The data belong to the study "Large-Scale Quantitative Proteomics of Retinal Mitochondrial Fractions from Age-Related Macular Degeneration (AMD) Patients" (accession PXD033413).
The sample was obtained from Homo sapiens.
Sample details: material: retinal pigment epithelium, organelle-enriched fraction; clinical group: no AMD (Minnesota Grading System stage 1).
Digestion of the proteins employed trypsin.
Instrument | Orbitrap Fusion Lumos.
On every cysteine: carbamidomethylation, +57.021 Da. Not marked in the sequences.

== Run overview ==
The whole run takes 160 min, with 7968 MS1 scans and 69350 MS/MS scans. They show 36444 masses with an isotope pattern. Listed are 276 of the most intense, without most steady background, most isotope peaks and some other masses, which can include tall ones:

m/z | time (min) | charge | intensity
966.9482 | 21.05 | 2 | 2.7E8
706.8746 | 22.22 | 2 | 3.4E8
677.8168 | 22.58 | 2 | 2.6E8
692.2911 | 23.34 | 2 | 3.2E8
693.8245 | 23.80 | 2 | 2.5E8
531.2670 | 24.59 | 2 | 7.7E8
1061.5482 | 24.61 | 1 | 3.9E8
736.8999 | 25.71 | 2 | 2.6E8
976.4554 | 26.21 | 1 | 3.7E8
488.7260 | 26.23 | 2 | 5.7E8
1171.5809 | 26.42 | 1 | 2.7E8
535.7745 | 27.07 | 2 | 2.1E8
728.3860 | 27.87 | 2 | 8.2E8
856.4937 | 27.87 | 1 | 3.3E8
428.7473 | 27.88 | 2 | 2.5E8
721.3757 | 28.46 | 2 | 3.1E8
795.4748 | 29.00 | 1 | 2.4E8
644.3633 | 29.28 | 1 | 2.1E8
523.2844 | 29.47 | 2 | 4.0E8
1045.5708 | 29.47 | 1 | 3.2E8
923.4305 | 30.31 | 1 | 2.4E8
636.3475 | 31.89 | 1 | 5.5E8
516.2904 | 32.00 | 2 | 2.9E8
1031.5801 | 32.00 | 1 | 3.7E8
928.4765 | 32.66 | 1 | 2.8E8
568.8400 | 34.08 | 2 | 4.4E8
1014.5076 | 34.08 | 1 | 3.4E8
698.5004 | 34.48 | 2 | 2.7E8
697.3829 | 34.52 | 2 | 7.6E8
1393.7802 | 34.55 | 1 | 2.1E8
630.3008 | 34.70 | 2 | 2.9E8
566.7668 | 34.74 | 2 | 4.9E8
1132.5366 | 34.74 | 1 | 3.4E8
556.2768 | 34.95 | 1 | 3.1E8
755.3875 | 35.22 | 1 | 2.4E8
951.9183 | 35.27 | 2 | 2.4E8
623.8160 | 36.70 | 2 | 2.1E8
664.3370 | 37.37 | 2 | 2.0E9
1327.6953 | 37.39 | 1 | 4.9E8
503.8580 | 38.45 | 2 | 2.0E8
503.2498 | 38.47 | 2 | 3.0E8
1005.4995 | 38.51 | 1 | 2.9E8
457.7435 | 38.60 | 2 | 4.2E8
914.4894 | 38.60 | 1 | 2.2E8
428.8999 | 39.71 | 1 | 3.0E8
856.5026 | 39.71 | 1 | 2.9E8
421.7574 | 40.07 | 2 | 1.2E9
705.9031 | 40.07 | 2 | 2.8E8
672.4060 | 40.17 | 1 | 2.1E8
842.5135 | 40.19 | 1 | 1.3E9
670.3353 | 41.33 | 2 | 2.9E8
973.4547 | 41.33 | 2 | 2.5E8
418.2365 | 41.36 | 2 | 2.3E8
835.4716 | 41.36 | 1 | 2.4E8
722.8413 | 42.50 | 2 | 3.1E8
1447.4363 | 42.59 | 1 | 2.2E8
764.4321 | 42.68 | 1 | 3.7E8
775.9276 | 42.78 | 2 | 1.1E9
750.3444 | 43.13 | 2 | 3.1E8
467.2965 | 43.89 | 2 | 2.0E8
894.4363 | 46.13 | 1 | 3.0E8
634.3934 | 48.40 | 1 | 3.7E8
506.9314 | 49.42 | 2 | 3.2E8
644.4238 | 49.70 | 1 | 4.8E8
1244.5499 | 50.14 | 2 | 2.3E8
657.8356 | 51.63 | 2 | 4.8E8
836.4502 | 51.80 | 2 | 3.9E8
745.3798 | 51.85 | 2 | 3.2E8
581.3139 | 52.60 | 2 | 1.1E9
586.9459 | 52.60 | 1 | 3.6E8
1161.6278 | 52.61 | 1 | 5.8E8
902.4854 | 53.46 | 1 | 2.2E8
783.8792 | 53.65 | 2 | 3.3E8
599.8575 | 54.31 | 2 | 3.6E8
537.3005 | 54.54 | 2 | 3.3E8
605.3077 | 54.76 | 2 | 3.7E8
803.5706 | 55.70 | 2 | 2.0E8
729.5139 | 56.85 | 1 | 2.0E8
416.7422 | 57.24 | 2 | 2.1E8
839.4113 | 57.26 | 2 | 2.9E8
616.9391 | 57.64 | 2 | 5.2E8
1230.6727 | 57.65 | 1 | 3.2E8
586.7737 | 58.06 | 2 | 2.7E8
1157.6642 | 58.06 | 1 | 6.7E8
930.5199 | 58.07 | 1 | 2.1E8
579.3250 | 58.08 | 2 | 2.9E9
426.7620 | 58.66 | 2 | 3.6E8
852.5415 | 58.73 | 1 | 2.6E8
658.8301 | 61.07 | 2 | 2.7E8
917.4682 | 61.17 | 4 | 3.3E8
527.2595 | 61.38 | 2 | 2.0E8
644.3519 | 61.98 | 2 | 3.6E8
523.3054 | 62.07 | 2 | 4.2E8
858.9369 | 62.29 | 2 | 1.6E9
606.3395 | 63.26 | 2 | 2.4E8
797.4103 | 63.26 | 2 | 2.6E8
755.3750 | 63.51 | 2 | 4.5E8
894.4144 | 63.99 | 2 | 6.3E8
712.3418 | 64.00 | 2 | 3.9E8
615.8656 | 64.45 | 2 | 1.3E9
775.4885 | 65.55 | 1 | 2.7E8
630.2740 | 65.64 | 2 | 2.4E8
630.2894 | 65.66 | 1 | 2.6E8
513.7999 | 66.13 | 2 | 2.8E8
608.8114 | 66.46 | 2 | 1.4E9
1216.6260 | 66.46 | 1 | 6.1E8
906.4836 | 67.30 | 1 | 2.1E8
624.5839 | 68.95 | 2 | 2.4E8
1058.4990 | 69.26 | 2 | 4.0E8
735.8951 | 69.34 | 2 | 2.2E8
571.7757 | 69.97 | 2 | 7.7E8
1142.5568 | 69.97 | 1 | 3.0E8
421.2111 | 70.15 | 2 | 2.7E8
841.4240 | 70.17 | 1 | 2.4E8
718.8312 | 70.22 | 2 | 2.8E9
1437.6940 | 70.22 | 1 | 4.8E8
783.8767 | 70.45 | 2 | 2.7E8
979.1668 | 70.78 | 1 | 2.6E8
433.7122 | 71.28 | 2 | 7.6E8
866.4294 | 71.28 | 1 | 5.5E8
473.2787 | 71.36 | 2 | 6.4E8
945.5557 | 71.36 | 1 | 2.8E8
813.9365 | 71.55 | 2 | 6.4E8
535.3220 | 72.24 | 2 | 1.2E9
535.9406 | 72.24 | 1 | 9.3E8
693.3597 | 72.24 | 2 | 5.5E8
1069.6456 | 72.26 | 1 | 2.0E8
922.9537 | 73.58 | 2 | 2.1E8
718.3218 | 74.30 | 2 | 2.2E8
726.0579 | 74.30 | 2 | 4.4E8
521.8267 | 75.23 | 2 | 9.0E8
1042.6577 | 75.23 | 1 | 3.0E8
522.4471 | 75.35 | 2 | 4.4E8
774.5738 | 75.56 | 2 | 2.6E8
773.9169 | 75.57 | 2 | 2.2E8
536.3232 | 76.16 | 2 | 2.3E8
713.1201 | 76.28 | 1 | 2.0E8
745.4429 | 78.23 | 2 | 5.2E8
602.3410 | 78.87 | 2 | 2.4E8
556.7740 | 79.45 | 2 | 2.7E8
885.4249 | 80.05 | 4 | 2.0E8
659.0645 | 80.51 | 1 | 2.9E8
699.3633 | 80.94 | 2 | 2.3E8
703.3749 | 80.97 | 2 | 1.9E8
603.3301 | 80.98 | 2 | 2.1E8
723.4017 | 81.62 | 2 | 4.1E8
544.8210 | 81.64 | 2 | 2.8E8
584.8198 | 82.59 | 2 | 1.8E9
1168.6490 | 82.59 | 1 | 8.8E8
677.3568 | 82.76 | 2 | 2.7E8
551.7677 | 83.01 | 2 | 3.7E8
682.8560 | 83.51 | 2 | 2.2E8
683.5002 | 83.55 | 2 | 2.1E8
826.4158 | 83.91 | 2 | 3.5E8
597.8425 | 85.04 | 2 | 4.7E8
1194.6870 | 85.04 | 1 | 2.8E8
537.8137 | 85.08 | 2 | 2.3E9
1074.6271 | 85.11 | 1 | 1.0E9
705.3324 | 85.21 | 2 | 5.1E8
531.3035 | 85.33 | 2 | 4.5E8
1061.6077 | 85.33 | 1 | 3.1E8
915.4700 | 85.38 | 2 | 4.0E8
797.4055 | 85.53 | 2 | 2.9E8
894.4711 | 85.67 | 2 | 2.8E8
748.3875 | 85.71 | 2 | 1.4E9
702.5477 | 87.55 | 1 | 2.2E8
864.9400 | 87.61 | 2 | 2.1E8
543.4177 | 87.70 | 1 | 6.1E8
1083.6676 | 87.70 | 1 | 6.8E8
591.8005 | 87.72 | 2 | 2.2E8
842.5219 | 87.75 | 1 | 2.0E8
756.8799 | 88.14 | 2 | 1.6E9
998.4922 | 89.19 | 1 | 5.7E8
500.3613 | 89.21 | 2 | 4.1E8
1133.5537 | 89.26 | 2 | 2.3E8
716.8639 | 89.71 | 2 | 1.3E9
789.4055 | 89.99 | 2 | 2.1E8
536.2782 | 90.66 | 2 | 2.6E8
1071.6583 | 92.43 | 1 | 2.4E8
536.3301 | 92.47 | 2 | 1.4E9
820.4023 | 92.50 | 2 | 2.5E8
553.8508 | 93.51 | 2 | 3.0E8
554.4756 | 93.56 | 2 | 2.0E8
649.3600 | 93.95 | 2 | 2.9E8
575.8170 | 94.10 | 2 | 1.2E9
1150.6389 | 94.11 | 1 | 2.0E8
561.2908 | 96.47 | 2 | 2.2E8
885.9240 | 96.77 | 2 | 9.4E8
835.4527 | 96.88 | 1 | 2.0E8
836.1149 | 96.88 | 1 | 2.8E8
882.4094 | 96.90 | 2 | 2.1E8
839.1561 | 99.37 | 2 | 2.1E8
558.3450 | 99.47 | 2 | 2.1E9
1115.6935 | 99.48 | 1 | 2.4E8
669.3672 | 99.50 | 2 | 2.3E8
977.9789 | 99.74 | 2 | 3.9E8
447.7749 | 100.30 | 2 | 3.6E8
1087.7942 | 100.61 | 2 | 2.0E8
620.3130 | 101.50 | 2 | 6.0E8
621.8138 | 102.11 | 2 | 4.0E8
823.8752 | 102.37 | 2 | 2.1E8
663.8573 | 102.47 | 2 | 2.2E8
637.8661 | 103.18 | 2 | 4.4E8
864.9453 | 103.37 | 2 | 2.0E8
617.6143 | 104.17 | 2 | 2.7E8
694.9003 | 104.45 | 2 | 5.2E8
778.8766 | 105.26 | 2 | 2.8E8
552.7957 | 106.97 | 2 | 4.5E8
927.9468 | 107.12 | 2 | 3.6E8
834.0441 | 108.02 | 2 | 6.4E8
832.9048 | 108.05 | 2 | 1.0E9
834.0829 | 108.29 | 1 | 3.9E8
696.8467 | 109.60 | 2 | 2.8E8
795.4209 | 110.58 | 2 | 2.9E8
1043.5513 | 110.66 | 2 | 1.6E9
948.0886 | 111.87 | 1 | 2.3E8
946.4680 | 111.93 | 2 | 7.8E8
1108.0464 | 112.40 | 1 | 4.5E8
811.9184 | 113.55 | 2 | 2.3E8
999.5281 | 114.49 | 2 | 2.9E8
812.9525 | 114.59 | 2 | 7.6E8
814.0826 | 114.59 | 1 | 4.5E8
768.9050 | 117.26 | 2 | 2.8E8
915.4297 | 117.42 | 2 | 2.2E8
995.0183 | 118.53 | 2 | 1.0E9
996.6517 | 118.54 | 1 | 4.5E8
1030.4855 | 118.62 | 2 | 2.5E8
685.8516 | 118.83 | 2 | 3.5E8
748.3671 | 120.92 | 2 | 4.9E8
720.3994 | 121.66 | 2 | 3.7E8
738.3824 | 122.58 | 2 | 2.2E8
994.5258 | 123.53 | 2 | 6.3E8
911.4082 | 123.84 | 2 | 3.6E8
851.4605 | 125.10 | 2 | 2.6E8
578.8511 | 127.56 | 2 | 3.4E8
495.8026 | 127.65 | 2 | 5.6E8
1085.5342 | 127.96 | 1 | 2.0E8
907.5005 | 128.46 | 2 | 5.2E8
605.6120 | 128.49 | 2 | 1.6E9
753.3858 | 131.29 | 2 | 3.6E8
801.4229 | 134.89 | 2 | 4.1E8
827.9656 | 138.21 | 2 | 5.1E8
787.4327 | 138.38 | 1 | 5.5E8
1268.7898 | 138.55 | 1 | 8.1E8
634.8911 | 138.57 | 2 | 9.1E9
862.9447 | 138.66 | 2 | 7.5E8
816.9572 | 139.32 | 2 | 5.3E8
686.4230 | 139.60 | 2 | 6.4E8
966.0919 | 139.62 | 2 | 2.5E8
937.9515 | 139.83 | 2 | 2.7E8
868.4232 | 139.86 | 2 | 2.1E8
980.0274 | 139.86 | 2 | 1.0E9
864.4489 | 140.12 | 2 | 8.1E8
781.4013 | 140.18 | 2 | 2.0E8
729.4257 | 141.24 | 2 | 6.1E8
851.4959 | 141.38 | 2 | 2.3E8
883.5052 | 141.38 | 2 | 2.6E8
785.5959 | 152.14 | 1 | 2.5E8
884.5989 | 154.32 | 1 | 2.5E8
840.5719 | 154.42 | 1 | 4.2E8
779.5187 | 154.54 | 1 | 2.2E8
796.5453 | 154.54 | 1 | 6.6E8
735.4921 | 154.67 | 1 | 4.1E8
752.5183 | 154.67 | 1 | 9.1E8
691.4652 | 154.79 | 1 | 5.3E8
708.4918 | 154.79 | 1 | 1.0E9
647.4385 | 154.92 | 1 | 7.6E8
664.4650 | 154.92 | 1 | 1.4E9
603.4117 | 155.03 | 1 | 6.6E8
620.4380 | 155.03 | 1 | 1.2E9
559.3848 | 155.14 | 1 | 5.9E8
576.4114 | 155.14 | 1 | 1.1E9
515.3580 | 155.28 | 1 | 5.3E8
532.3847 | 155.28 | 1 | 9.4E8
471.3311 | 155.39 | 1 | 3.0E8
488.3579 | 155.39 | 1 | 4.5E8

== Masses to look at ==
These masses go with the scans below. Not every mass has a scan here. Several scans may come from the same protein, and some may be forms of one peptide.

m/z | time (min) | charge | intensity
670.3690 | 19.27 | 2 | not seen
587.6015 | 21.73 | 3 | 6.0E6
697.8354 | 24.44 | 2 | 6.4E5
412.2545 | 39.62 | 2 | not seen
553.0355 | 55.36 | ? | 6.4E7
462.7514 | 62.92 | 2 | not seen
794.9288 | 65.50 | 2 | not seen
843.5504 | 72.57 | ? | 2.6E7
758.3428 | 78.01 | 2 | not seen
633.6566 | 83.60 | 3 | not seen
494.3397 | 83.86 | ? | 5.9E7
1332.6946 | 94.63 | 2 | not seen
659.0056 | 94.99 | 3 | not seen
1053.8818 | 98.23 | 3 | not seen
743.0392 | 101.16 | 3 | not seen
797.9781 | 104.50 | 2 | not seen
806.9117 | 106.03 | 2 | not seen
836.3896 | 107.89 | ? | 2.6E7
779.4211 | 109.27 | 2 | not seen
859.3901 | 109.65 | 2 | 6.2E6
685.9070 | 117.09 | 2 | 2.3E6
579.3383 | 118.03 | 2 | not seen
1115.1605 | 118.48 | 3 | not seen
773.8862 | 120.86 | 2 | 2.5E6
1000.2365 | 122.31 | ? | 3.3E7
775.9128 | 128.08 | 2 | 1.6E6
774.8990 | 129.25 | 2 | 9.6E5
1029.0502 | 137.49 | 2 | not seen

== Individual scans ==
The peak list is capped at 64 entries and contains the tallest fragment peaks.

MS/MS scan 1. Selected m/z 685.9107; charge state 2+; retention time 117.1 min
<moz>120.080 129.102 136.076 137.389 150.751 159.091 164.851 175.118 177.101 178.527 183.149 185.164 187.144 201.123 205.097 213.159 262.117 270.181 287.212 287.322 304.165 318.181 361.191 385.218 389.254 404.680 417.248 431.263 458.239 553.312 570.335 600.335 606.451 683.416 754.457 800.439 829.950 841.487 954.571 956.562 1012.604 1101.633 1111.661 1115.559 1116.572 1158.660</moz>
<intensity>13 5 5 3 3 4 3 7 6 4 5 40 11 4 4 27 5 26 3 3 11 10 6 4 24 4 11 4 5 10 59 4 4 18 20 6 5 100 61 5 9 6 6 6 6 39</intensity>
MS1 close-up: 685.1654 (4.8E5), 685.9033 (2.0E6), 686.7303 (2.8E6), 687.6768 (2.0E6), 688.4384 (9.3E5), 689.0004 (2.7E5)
Fragment matches: 175.12 (y_1), 570.34 (y_5), 683.42 (y_6), 754.46 (y_7), 841.49 (y_8), 954.57 (y_9), 1101.63 (y_10), 1158.66 (y_11), 213.16 (b_2), 270.18 (b_3), 417.25 (b_4), 385.22 (y_3-NH3), 553.31 (y_5-NH3), 185.16 (a_2), 389.25 (a_4), 177.10 (GF-CO internal), 201.12 (IS internal), 205.10 (GF internal), 304.17 (VGF internal), 318.18 (GFI internal), 120.08 (imm F)
Top hit: LVGFISAIPANIR [firm, 99%]
Source protein: Glycylpeptide N-tetradecanoyltransferase 2 (NMT2, O60551)

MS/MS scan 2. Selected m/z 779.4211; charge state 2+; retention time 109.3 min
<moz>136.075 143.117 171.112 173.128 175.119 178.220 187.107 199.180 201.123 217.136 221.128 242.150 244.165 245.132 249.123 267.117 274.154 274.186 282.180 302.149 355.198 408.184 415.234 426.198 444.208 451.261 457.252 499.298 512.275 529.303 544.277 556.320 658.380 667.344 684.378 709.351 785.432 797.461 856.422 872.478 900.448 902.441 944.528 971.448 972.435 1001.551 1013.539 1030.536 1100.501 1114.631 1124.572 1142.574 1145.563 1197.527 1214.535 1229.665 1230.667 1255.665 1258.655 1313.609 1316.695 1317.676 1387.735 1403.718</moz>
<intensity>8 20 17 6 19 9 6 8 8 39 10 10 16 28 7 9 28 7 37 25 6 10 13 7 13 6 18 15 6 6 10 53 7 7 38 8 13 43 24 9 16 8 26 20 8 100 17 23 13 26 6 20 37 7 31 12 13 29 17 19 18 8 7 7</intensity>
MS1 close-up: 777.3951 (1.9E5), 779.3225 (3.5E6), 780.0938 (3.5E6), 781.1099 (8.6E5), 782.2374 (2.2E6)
Fragment matches: 175.12 (y_1), 274.19 (y_2), 499.30 (y_5), 556.32 (y_6), 684.38 (y_7), 797.46 (y_8), 944.53 (y_9), 1001.55 (y_10), 1114.63 (y_11), 1229.67 (y_12), 1316.70 (y_13), 1387.74 (y_14), 171.11 (b_2), 242.15 (b_3), 444.21 (b_5), 667.34 (y_7-NH3), 426.20 (b_5-H2O), 143.12 (a_2), 1230.67 (y_12 isotope)
Top hit: GLASDLGFLQGPGAVR [firm, 99%]
Source protein: Protein crumbs homolog 2 (CRB2, Q5IJ48)

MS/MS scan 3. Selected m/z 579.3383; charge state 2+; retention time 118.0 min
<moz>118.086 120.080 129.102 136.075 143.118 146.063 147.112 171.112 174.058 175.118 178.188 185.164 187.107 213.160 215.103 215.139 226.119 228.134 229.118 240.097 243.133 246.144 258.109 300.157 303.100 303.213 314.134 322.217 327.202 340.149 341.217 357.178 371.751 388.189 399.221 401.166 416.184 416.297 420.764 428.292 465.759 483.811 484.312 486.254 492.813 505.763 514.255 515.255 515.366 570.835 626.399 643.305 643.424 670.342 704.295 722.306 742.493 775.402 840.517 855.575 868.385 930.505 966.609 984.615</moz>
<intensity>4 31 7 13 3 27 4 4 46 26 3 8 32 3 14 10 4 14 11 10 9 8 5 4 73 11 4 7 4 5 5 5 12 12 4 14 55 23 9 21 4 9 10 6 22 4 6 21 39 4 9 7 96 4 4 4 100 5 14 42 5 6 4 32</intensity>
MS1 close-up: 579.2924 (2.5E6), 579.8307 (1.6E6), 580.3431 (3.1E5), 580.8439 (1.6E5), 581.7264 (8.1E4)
Fragment matches: 175.12 (y_1), 303.21 (y_2), 416.30 (y_3), 515.37 (y_4), 643.42 (y_5), 322.22 (y_5²⁺), 742.49 (y_6), 371.75 (y_6²⁺), 855.58 (y_7), 428.29 (y_7²⁺), 984.62 (y_8), 492.81 (y_8²⁺), 174.06 (b_1), 303.10 (b_2), 416.18 (b_3), 515.26 (b_4), 643.31 (b_5), 626.40 (y_5-NH3), 966.61 (y_8-H2O), 483.81 (y_8-H2O²⁺), 146.06 (a_1), 388.19 (a_3), 185.16 (LV-CO internal), 213.16 (LV internal), 215.14 (EL-CO internal), 228.13 (VQ internal), 243.13 (EL internal), 327.20 (VQV internal), 341.22 (LVQ internal), 484.31 (y_8-H2O²⁺ isotope)
Top hit: [+42.0106]-MELVQVLKR [firm, 99%]
Source protein: NADH dehydrogenase [ubiquinone] 1 alpha subcomplex subunit 12 (NDUFA12, Q9UI09)

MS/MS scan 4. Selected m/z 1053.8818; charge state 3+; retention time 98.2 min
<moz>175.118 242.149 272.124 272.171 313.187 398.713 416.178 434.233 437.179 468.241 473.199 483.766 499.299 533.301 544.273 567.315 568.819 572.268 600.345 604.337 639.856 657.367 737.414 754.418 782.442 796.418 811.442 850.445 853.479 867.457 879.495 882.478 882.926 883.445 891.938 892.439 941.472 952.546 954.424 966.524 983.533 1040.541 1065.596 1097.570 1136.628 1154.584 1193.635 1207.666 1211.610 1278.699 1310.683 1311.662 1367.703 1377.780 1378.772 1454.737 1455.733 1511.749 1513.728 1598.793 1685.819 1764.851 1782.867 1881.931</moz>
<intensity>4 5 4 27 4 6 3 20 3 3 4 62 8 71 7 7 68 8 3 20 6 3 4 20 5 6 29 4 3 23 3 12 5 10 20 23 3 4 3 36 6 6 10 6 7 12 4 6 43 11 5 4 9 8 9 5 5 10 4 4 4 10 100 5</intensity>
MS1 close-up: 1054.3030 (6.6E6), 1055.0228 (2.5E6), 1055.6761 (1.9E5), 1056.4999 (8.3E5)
Fragment matches: 175.12 (y_1), 272.17 (y_2), 499.30 (y_5), 600.35 (y_6), 657.37 (y_7), 754.42 (y_8), 811.44 (y_9), 882.48 (y_10), 983.53 (y_11), 1040.54 (y_12), 1097.57 (y_13), 1154.58 (y_14), 1211.61 (y_15), 1310.68 (y_16), 1367.70 (y_17), 1454.74 (y_18), 1511.75 (y_19), 1598.79 (y_20), 1685.82 (y_21), 1782.87 (y_22), 891.94 (y_22²⁺), 1881.93 (y_23), 941.47 (y_23²⁺), 272.12 (b_3), 796.42 (b_8), 398.71 (b_8²⁺), 867.46 (b_9), 434.23 (b_9²⁺), 966.52 (b_10), 483.77 (b_10²⁺), 1065.60 (b_11), 533.30 (b_11²⁺), 1136.63 (b_12), 568.82 (b_12²⁺), 1207.67 (b_13), 604.34 (b_13²⁺), 1278.70 (b_14), 639.86 (b_14²⁺), 1377.78 (b_15), 1764.85 (y_22-H2O), 882.93 (y_22-H2O²⁺), 242.15 (AAV internal), 313.19 (SKP internal), 416.18 (PSSGS internal), 473.20 (PSSGSG internal), 567.32 (PVEAAV internal), 892.44 (y_22²⁺ isotope), 1378.77 (b_15 isotope), 1455.73 (y_18 isotope)
Top hit: [+42.0106]-AASKPVEAAVVAAAVPSSGSGVGGGGTAGPGTGGLPR [firm, 99%]
Source protein: Mitochondrial import receptor subunit TOM70 (TOMM70, O94826)

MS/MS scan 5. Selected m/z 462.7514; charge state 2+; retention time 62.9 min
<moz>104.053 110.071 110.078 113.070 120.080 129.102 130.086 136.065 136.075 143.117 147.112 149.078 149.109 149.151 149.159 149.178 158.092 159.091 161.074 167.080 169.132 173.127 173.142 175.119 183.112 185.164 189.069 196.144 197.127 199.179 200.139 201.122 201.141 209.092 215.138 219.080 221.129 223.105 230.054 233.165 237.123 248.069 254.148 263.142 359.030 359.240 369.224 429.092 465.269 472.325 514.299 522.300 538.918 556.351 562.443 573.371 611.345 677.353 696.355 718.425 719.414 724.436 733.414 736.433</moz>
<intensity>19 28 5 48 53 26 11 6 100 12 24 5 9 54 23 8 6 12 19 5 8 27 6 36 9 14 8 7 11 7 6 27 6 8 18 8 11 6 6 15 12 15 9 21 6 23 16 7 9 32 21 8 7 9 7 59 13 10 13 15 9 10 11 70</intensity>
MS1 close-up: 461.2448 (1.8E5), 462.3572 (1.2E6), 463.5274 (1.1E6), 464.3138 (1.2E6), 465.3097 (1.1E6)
Fragment matches: 175.12 (y_1), 359.24 (y_3), 472.33 (y_4), 573.37 (y_5), 736.43 (y_6), 189.07 (b_2), 158.09 (y_1-NH3), 718.43 (y_6-H2O), 719.41 (y_6-NH3), 161.07 (a_2), 104.05 (imm M), 136.08 (imm Y)
Top hit: GMYTLLAR [firm, 99%]
Source protein: BLOC-1-related complex subunit 6 (BORCS6, Q96GS4)

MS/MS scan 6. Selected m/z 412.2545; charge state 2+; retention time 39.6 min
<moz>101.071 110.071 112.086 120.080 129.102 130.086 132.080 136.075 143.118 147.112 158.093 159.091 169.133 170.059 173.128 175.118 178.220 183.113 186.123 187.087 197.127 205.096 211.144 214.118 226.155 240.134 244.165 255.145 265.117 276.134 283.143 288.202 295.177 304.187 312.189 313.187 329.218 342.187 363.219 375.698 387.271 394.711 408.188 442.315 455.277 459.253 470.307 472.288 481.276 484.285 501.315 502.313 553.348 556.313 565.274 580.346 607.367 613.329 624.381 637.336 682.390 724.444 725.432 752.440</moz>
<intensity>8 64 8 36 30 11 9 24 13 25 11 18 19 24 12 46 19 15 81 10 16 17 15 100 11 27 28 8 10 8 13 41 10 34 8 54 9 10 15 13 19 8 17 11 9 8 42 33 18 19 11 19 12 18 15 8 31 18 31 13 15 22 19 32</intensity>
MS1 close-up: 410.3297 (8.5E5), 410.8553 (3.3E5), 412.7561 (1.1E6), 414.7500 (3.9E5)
Fragment matches: nothing assigned
Top hit: unidentified

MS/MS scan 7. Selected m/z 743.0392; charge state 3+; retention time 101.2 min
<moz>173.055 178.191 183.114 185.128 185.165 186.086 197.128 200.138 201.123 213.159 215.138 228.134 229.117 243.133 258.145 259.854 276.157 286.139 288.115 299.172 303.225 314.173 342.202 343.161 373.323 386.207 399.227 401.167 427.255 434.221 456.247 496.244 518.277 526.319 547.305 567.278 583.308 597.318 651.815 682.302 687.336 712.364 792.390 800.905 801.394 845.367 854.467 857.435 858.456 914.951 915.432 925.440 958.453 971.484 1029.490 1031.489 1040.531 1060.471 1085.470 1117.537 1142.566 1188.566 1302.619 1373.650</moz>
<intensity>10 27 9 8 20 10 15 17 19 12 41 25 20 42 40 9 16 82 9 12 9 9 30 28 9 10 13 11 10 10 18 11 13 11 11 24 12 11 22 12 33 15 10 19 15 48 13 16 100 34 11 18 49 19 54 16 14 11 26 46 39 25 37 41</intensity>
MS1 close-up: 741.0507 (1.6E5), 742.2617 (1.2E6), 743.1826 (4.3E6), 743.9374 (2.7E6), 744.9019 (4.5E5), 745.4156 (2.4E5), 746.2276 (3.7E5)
Fragment matches: 276.16 (y_2), 518.28 (y_4), 858.46 (y_7), 1117.54 (y_10), 1188.57 (y_11), 1302.62 (y_12), 651.82 (y_12²⁺), 1373.65 (y_13), 687.34 (y_13²⁺), 800.91 (y_15²⁺), 857.44 (y_16²⁺), 914.95 (y_17²⁺), 971.48 (y_18²⁺), 173.06 (b_2), 286.14 (b_3), 399.23 (b_4), 854.47 (b_8), 792.39 (y_15-NH3²⁺), 496.24 (b_5-H2O), 258.15 (a_3), 185.13 (IA internal), 186.09 (AN internal), 200.14 (LN-CO internal), 201.12 (LD-CO internal), 228.13 (LN internal), 229.12 (LD internal), 299.17 (NIA internal), 343.16 (DLN internal), 456.25 (LDLN internal), 583.31 (PKDLE internal)
Top hit: DGLLDLNIANAGSDPKDLEEK [firm, 99%]
Source protein: Cyclic nucleotide-gated channel alpha-1 (CNGA1, P29973)
Probable co-eluting peptide: ELVLALYDYQEK (2+, m/z 742.39): 243.13 (b_2), 342.20 (b_3), 567.28 (y_4), 682.30 (y_5), 845.37 (y_6), 958.45 (y_7), 1029.49 (y_8), 1142.57 (y_9)

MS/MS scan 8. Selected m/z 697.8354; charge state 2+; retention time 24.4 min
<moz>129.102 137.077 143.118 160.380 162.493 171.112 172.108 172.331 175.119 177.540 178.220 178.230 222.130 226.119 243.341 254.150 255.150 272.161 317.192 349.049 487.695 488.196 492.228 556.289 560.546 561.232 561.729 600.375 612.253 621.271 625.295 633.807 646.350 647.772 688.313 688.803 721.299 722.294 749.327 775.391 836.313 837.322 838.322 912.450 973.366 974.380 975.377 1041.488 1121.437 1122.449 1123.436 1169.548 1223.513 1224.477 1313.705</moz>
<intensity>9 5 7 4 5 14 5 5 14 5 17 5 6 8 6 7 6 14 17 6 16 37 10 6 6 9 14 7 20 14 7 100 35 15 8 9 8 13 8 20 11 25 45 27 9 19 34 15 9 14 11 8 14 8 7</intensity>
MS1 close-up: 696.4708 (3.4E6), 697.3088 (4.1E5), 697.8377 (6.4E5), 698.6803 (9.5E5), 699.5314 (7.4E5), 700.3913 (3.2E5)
Fragment matches: 175.12 (y_1), 646.35 (y_6), 775.39 (y_7), 912.45 (y_8), 1041.49 (y_9), 1169.55 (y_11), 633.81 (y_12²⁺), 226.12 (b_3), 749.33 (b_8), 625.30 (y_12-NH3²⁺)
Top hit: GAPGAEHEPSLSSR [firm, 99%]
Source protein: BLOC-1-related complex subunit 6 (BORCS6, Q96GS4)
Probable co-eluting peptide: VATFHDCEDAAR (2+, m/z 696.30): 171.11 (b_2), 272.16 (b_3), 317.19 (y_3), 556.29 (b_5), 836.31 (y_7)

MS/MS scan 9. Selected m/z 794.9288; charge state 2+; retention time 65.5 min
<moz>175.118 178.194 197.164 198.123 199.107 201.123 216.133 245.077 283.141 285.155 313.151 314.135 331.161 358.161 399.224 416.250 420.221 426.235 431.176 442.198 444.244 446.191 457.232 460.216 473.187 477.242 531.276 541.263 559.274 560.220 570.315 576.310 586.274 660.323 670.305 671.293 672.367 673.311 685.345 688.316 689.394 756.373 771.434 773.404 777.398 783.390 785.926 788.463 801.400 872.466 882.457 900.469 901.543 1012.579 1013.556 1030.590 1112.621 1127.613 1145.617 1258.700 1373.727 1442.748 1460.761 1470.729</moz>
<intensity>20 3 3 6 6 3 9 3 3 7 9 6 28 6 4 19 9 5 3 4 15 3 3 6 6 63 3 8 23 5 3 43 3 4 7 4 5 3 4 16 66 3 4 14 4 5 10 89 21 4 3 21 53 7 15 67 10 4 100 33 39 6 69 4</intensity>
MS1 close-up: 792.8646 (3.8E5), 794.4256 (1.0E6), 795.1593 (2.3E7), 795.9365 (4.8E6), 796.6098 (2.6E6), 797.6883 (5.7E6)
Fragment matches: 175.12 (y_1), 420.22 (y_4), 477.24 (y_5), 576.31 (y_6), 689.39 (y_7), 788.46 (y_8), 901.54 (y_9), 1030.59 (y_10), 1145.62 (y_11), 1258.70 (y_12), 1373.73 (y_13), 1460.76 (y_14), 216.13 (b_2), 331.16 (b_3), 444.24 (b_4), 559.27 (b_5), 688.32 (b_6), 801.40 (b_7), 900.47 (b_8), 1013.56 (b_9), 1112.62 (b_10), 460.22 (y_5-NH3), 672.37 (y_7-NH3), 771.43 (y_8-NH3), 1012.58 (y_10-H2O), 1127.61 (y_11-H2O), 1442.75 (y_14-H2O), 198.12 (b_2-H2O), 199.11 (b_2-NH3), 313.15 (b_3-H2O), 314.14 (b_3-NH3), 426.24 (b_4-H2O), 541.26 (b_5-H2O), 670.31 (b_6-H2O), 671.29 (b_6-NH3), 783.39 (b_7-H2O), 882.46 (b_8-H2O), 416.25 (a_4), 531.28 (a_5), 660.32 (a_6), 773.40 (a_7), 785.93 (parent-H2O²⁺), 245.08 (DE internal), 358.16 (IDE internal), 431.18 (SDID internal), 457.23 (DEIV internal), 473.19 (DIDE internal)
Top hit: KSDIDEIVLVGGSTR [firm, 99%]
Source protein: Endoplasmic reticulum chaperone BiP (HSPA5, P11021)

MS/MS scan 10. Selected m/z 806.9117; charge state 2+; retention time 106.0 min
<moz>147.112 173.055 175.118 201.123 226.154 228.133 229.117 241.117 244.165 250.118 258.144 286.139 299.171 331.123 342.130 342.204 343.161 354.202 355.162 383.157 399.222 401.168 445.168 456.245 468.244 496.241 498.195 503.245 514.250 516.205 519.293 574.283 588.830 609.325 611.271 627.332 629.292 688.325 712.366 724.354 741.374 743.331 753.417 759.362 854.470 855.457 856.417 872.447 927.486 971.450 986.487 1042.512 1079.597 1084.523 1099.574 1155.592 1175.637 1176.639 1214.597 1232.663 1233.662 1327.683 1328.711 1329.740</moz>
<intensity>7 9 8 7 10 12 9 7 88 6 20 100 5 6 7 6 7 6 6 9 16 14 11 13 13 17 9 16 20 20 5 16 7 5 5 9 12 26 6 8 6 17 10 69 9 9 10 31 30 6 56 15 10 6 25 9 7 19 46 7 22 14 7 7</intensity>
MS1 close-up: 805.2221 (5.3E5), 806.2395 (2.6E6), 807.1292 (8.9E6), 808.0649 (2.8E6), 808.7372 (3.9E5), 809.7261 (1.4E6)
Compared with scan 7, this peptide measures about 614.29 Da lighter. Shared peaks include that scan's b_2, b_3 and b_4. Shifted by that mass: that scan's y_7 to 244.17 (y_2 here), y_10 to 503.25 (y_5 here), y_11 to 574.28 (y_6 here), y_12 to 688.33 (y_7 here), y_13 to 759.36 (y_8 here).
Fragment matches: 147.11 (y_1), 244.17 (y_2), 503.25 (y_5), 574.28 (y_6), 688.33 (y_7), 759.36 (y_8), 872.45 (y_9), 986.49 (y_10), 1099.57 (y_11), 1214.60 (y_12), 1327.68 (y_13), 173.06 (b_2), 286.14 (b_3), 399.22 (b_4), 514.25 (b_5), 627.33 (b_6), 741.37 (b_7), 226.15 (y_2-H2O), 496.24 (b_5-H2O), 609.33 (b_6-H2O), 724.35 (b_7-NH3), 258.14 (a_3), 201.12 (LD-CO internal), 228.13 (LN internal), 229.12 (LD internal), 299.17 (NIA internal), 331.12 (AGSD internal), 342.20 (LLD internal), 343.16 (DLN internal), 456.25 (LDLN internal)
Top hit: DGLLDLNIANAGSDPK [firm, 99%]
Source protein: Cyclic nucleotide-gated channel alpha-1 (CNGA1, P29973)

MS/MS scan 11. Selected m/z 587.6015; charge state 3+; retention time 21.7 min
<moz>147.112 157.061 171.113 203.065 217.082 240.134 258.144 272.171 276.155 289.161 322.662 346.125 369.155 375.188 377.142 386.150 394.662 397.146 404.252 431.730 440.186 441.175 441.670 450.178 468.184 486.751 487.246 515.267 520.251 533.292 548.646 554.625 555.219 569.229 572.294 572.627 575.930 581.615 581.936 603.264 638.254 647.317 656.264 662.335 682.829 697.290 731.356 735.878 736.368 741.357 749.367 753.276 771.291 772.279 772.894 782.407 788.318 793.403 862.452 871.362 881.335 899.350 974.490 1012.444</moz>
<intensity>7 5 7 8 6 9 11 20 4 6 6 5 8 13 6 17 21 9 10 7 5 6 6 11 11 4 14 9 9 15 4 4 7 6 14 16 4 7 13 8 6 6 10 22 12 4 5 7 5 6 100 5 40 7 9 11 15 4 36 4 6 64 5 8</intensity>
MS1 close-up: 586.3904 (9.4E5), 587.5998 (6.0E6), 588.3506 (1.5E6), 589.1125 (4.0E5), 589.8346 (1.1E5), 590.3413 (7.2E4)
Fragment matches: 147.11 (y_1), 276.16 (y_2), 404.25 (y_3), 533.29 (y_4), 662.34 (y_5), 749.37 (y_6), 375.19 (y_6²⁺), 862.45 (y_7), 431.73 (y_7²⁺), 647.32 (y_11²⁺), 682.83 (y_12²⁺), 520.25 (y_14³⁺), 203.07 (b_2), 397.15 (b_4), 468.18 (b_5), 555.22 (b_6), 656.26 (b_7), 771.29 (b_8), 386.15 (b_8²⁺), 899.35 (b_9), 450.18 (b_9²⁺), 258.14 (y_2-H2O), 731.36 (y_6-H2O), 486.75 (y_8-H2O²⁺), 487.25 (y_8-NH3²⁺), 638.25 (b_7-H2O), 753.28 (b_8-H2O), 377.14 (b_8-H2O²⁺), 881.34 (b_9-H2O), 441.18 (b_9-H2O²⁺), 369.16 (a_4), 440.19 (a_5), 217.08 (TD internal), 346.13 (SEE internal)
Top hit: SN[+0.9840]GHASTDQLSEEKEK [good, 95%]
Source protein: Ras-related protein Rab-27A (RAB27A, P51159)

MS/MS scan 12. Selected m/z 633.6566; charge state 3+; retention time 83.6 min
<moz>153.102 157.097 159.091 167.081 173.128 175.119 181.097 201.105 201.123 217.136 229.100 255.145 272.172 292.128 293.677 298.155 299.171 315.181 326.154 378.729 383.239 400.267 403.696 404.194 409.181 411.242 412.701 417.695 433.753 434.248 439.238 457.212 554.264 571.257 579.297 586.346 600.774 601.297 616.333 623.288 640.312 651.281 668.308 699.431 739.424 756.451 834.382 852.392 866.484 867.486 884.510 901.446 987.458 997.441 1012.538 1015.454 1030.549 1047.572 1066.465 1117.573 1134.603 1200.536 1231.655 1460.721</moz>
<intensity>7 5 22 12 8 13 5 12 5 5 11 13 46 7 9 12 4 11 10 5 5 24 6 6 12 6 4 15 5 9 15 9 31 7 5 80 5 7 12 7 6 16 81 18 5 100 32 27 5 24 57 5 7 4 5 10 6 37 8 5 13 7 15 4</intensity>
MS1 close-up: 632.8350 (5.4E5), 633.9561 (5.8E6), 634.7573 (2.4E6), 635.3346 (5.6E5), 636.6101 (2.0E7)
Fragment matches: nothing assigned
Top hit: no peptide assigned

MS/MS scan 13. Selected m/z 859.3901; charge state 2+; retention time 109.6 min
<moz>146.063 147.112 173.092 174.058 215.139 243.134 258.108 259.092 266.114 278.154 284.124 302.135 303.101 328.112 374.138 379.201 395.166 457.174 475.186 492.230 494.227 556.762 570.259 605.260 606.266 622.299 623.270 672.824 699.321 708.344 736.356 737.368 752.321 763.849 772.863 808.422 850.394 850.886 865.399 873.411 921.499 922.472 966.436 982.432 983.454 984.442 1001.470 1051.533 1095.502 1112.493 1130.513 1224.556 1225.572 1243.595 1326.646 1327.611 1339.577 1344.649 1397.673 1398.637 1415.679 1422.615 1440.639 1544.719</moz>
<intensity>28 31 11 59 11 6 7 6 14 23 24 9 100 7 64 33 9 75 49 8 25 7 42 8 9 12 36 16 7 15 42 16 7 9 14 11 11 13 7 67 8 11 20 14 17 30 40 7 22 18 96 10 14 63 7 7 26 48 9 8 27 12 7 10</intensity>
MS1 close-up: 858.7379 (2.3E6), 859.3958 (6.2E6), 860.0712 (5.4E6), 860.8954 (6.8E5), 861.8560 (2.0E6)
Fragment matches: 147.11 (y_1), 278.15 (y_2), 379.20 (y_3), 494.23 (y_4), 623.27 (y_5), 736.36 (y_6), 873.41 (y_7), 1001.47 (y_8), 1130.51 (y_9), 1243.60 (y_10), 622.30 (y_10²⁺), 1344.65 (y_11), 672.82 (y_11²⁺), 1415.68 (y_12), 708.34 (y_12²⁺), 1544.72 (y_13), 772.86 (y_13²⁺), 174.06 (b_1), 303.10 (b_2), 374.14 (b_3), 475.19 (b_4), 982.43 (b_8), 1095.50 (b_9), 1224.56 (b_10), 1339.58 (b_11), 1440.64 (b_12), 605.26 (y_5-H2O), 983.45 (y_8-H2O), 984.44 (y_8-NH3), 492.23 (y_8-H2O²⁺), 1112.49 (y_9-H2O), 556.76 (y_9-H2O²⁺), 1225.57 (y_10-H2O), 1326.65 (y_11-H2O), 1327.61 (y_11-NH3), 1397.67 (y_12-H2O), 1398.64 (y_12-NH3), 763.85 (y_13-H2O²⁺), 457.17 (b_4-H2O), 570.26 (b_5-H2O), 1422.62 (b_12-H2O), 146.06 (a_1), 850.39 (parent-H2O²⁺), 850.89 (parent-NH3²⁺), 173.09 (AT internal), 215.14 (TL internal), 243.13 (LE internal), 258.11 (EQ internal), 284.12 (EAT-H2O internal), 302.14 (EAT internal), 395.17 (EQH internal)
Top hit: [+42.0106]-MEATLEQHLEDTMK [firm, 99%]
Source protein: Ragulator complex protein LAMTOR5 (LAMTOR5, O43504)

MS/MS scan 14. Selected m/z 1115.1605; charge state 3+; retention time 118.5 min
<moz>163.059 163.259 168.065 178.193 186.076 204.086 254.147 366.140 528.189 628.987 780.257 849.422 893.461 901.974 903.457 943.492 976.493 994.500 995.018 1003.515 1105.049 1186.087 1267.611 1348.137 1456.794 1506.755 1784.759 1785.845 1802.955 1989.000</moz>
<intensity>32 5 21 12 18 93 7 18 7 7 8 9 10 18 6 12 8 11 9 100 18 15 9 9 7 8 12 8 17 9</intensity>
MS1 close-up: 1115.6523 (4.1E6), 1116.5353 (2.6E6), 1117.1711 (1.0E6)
Fragment matches: nothing assigned
Top hit: no reliable match

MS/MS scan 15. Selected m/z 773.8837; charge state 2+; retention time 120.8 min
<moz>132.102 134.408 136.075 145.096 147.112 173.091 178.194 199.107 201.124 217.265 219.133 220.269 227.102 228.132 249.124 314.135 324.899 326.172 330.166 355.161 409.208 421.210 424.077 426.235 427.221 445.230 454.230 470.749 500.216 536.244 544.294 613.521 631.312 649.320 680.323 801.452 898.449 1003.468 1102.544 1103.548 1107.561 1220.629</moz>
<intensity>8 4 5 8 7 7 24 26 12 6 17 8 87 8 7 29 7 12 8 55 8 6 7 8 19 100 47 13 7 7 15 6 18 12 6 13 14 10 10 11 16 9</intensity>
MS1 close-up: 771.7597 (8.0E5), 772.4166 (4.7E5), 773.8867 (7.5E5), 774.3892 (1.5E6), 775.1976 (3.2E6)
Fragment matches: 132.10 (y_1), 219.13 (y_2), 445.23 (y_4), 544.29 (y_5), 898.45 (y_8), 173.09 (b_2), 421.21 (b_4), 536.24 (b_5), 649.32 (b_6), 1003.47 (b_9), 1102.54 (b_10), 201.12 (y_2-H2O), 330.17 (y_3-H2O), 427.22 (y_4-H2O), 631.31 (b_6-H2O), 145.10 (a_2), 314.14 (PES internal), 326.17 (DLP internal), 355.16 (PEQ internal), 454.23 (PEQV internal), 680.32 (PEQVPE internal), 1103.55 (b_10 isotope)
Top hit: TAFTDLPEQVPESI [firm, 99%]
Source protein: Beta-1-syntrophin (SNTB1, Q13884)

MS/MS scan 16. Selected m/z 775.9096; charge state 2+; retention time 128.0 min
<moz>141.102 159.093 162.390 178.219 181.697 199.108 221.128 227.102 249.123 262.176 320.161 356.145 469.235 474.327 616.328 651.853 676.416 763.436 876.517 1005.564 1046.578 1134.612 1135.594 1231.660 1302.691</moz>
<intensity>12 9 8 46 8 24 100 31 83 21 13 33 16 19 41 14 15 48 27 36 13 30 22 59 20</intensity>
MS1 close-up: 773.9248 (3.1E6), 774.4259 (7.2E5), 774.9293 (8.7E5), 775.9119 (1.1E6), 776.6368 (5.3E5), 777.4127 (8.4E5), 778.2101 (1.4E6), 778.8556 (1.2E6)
Fragment matches: nothing assigned
Top hit: no reliable match

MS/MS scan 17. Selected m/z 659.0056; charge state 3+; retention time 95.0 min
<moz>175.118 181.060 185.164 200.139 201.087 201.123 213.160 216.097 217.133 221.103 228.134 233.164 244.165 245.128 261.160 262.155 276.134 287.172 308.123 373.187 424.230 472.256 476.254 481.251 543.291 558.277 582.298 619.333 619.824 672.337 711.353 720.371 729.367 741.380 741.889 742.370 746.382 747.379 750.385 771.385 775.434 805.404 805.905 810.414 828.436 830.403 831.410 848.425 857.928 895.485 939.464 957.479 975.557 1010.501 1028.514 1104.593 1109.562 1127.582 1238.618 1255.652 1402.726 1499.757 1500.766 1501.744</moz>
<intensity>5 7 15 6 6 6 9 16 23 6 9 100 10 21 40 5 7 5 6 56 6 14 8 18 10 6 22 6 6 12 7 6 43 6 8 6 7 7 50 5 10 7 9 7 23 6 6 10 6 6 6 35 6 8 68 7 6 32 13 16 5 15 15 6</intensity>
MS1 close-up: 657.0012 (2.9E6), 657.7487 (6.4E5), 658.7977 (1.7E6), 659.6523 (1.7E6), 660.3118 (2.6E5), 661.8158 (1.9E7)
Fragment matches: nothing assigned
Top hit: not identified

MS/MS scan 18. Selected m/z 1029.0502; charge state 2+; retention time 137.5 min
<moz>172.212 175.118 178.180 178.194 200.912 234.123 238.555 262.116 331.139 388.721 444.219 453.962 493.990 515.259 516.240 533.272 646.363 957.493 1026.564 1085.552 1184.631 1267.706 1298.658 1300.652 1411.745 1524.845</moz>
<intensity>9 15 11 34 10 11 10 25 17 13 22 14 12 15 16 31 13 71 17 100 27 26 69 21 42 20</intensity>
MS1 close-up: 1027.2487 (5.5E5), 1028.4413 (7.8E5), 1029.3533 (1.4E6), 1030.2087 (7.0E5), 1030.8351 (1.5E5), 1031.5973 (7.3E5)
Fragment matches: 175.12 (y_1), 957.49 (y_10), 1085.55 (y_12), 1184.63 (y_13), 1298.66 (y_14), 1411.75 (y_15), 1524.85 (y_16), 262.12 (b_2), 533.27 (b_5), 646.36 (b_6), 331.14 (b_3-H2O), 444.22 (b_4-H2O), 515.26 (b_5-H2O), 516.24 (b_5-NH3), 234.12 (a_2)
Top hit: NFSLAILNVGAPAAGMNAAVR [good, 90%]
Source protein: ATP-dependent 6-phosphofructokinase, liver type (PFKL, P17858)

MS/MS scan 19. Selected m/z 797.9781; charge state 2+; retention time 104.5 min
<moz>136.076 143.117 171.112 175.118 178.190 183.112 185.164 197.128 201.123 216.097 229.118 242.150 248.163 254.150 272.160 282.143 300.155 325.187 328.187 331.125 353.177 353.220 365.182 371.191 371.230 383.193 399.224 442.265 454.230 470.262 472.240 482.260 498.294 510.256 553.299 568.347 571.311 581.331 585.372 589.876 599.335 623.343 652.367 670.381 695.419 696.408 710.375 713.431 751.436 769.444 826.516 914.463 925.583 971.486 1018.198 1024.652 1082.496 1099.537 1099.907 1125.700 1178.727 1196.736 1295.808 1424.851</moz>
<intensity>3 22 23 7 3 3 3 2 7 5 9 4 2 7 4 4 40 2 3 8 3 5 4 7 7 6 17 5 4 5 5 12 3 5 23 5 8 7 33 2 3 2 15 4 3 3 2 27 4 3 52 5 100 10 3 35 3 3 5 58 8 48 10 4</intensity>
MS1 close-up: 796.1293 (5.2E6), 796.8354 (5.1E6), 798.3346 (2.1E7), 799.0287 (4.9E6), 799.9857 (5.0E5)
Fragment matches: 585.37 (y_5), 713.43 (y_6), 826.52 (y_7), 925.58 (y_8), 1024.65 (y_9), 1125.70 (y_10), 1196.74 (y_11), 1295.81 (y_12), 1424.85 (y_13), 171.11 (b_2), 300.16 (b_3), 399.22 (b_4), 470.26 (b_5), 571.31 (b_6), 670.38 (b_7), 769.44 (b_8), 568.35 (y_5-NH3), 695.42 (y_6-H2O), 696.41 (y_6-NH3), 1178.73 (y_11-H2O), 282.14 (b_3-H2O), 553.30 (b_6-H2O), 652.37 (b_7-H2O), 751.44 (b_8-H2O), 143.12 (a_2), 272.16 (a_3), 371.23 (a_4), 442.27 (a_5), 183.11 (TV-H2O internal), 201.12 (TV internal), 229.12 (VE internal), 242.15 (IQ internal), 328.19 (VEV internal)
Top hit: AVEVATVVIQPSVLR[+14.0157] [speculative, 25%]
Source protein: Prostaglandin F2 receptor negative regulator (PTGFRN, Q9P2B2), if the peptide is right

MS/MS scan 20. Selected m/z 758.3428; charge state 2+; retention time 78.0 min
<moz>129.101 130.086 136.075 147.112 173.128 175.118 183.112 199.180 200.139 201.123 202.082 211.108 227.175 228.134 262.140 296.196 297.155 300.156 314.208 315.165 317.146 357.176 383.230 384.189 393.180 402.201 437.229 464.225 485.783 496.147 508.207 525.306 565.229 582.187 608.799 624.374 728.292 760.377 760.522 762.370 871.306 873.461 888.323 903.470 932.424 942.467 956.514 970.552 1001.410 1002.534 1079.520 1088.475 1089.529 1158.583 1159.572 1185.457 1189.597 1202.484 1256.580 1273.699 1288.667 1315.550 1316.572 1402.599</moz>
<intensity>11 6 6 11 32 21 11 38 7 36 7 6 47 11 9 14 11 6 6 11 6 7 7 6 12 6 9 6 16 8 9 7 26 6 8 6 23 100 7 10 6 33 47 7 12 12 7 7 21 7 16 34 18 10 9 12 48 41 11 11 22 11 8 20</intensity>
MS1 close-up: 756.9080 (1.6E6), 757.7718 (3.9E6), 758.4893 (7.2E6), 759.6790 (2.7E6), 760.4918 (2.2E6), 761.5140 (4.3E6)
Fragment matches: 147.11 (y_1), 262.14 (y_2), 393.18 (y_3), 508.21 (y_4), 565.23 (y_5), 728.29 (y_6), 888.32 (y_7), 1001.41 (y_8), 1202.48 (y_10), 1402.60 (y_12), 201.12 (b_2), 314.21 (b_3), 129.10 (y_1-H2O), 130.09 (y_1-NH3), 1185.46 (y_10-NH3), 183.11 (b_2-H2O), 296.20 (b_3-H2O), 173.13 (a_2), 297.16 (SLN-H2O internal), 315.17 (SLN internal), 402.20 (SLNS internal), 496.15 (CYGD internal), 136.08 (imm Y)
Top hit: ISLNSLCYGDMDK [firm, 98%]
Source protein: Copine-3 (CPNE3, O75131)
Probable co-eluting peptide: LLVTSQLPQAMGTR (2+, m/z 757.92): 175.12 (y_1), 227.18 (b_2), 464.23 (y_4), 760.38 (y_7), 873.46 (y_8), 1189.60 (y_11), 1288.67 (y_12)

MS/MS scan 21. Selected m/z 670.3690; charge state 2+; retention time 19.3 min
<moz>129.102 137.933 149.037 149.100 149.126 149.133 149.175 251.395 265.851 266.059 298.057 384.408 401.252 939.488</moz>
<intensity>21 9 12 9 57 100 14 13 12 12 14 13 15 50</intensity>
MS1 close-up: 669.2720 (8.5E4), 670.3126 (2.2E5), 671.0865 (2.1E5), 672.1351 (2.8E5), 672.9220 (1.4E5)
Fragment matches: 939.49 (y_8), 401.25 (b_4), 129.10 (y_1-H2O)
Top hit: KSGKPPLQNNEK [tentative, 60%]
Source protein: ATP-binding cassette sub-family D member 3 (ABCD3, P28288), if the peptide is right

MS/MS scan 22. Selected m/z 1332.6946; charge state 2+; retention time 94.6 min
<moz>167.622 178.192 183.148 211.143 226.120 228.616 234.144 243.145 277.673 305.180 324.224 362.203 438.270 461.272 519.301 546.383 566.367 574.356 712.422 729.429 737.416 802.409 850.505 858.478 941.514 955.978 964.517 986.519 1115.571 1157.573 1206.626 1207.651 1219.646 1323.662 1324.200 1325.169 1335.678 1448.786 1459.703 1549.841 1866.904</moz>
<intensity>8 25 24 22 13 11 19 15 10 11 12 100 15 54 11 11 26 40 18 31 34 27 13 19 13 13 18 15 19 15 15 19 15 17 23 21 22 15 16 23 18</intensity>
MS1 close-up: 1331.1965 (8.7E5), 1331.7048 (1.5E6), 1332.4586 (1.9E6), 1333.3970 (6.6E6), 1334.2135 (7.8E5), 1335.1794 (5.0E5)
Fragment matches: 234.14 (y_2), 305.18 (y_3), 362.20 (y_4), 461.27 (y_5), 574.36 (y_6), 737.42 (y_7), 850.51 (y_8), 1206.63 (y_11), 1335.68 (y_12), 1448.79 (y_13), 1549.84 (y_14), 211.14 (b_2), 324.22 (b_3), 438.27 (b_4), 566.37 (b_5), 729.43 (b_6), 858.48 (b_7), 986.52 (b_8), 1115.57 (b_9), 955.98 (b_16-NH3²⁺), 183.15 (a_2), 1324.20 (parent-NH3²⁺), 243.15 (NK internal)
Top hit: PLLNKYEQETLENQNLYLVGASK [firm, 99%]
Source protein: Anoctamin-10 (ANO10, Q9NW15)

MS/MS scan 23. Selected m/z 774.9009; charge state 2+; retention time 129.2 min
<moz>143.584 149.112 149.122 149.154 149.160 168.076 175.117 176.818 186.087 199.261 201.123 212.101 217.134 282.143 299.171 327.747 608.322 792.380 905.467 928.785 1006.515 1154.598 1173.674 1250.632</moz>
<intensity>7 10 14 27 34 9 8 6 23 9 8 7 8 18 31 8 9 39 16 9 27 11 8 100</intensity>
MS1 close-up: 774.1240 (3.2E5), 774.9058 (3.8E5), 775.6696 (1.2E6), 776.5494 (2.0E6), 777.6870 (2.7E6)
Fragment matches: 175.12 (y_1), 792.38 (y_7), 905.47 (y_8), 1006.52 (y_9), 1250.63 (y_11), 186.09 (b_2), 299.17 (b_3), 168.08 (b_2-H2O), 282.14 (b_3-NH3)
Top hit: QGLPFTIFQGGMPR [good, 90%]
Source protein: LLGL scribble cell polarity complex component 2 (LLGL2, Q6P1M3)

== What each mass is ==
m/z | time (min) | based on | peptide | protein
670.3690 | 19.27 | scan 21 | KSGKPPLQNNEK (uncertain) | ABCD3, if the peptide is right
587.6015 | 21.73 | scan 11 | SN[+0.9840]GHASTDQLSEEKEK | RAB27A
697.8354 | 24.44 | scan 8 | GAPGAEHEPSLSSR | BORCS6
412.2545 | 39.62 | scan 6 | no label | -
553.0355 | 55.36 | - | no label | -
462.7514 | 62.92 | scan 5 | GMYTLLAR | BORCS6
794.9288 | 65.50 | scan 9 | KSDIDEIVLVGGSTR | HSPA5
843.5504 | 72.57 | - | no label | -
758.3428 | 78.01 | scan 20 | ISLNSLCYGDMDK | CPNE3
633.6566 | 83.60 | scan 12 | no label | -
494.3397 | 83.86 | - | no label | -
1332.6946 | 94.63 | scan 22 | PLLNKYEQETLENQNLYLVGASK | ANO10
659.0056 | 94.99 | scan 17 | no label | -
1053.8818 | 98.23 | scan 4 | [+42.0106]-AASKPVEAAVVAAAVPSSGSGVGGGGTAGPGTGGLPR | TOMM70
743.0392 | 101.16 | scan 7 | DGLLDLNIANAGSDPKDLEEK | CNGA1
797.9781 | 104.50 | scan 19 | AVEVATVVIQPSVLR[+14.0157] (only a guess) | PTGFRN, if the peptide is right
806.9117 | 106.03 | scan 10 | DGLLDLNIANAGSDPK | CNGA1
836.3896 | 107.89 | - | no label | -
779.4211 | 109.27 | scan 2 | GLASDLGFLQGPGAVR | CRB2
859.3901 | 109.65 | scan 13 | [+42.0106]-MEATLEQHLEDTMK | LAMTOR5
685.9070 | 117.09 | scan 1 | LVGFISAIPANIR | NMT2
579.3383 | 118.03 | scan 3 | [+42.0106]-MELVQVLKR | NDUFA12
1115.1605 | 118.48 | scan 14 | no label | -
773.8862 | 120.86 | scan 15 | TAFTDLPEQVPESI | SNTB1
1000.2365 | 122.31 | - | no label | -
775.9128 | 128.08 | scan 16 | no label | -
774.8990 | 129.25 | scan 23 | QGLPFTIFQGGMPR | LLGL2
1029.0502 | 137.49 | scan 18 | NFSLAILNVGAPAAGMNAAVR | PFKL

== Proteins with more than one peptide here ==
- Scans 5 and 8: 2 peptides of BLOC-1-related complex subunit 6 (BORCS6, Q96GS4). These scans cover residues 96-109 and 317-324 of its 357 residues.
- Scans 7 and 10: 2 peptides of Cyclic nucleotide-gated channel alpha-1 (CNGA1, P29973). These scans cover residues 602-622 of its 686 residues.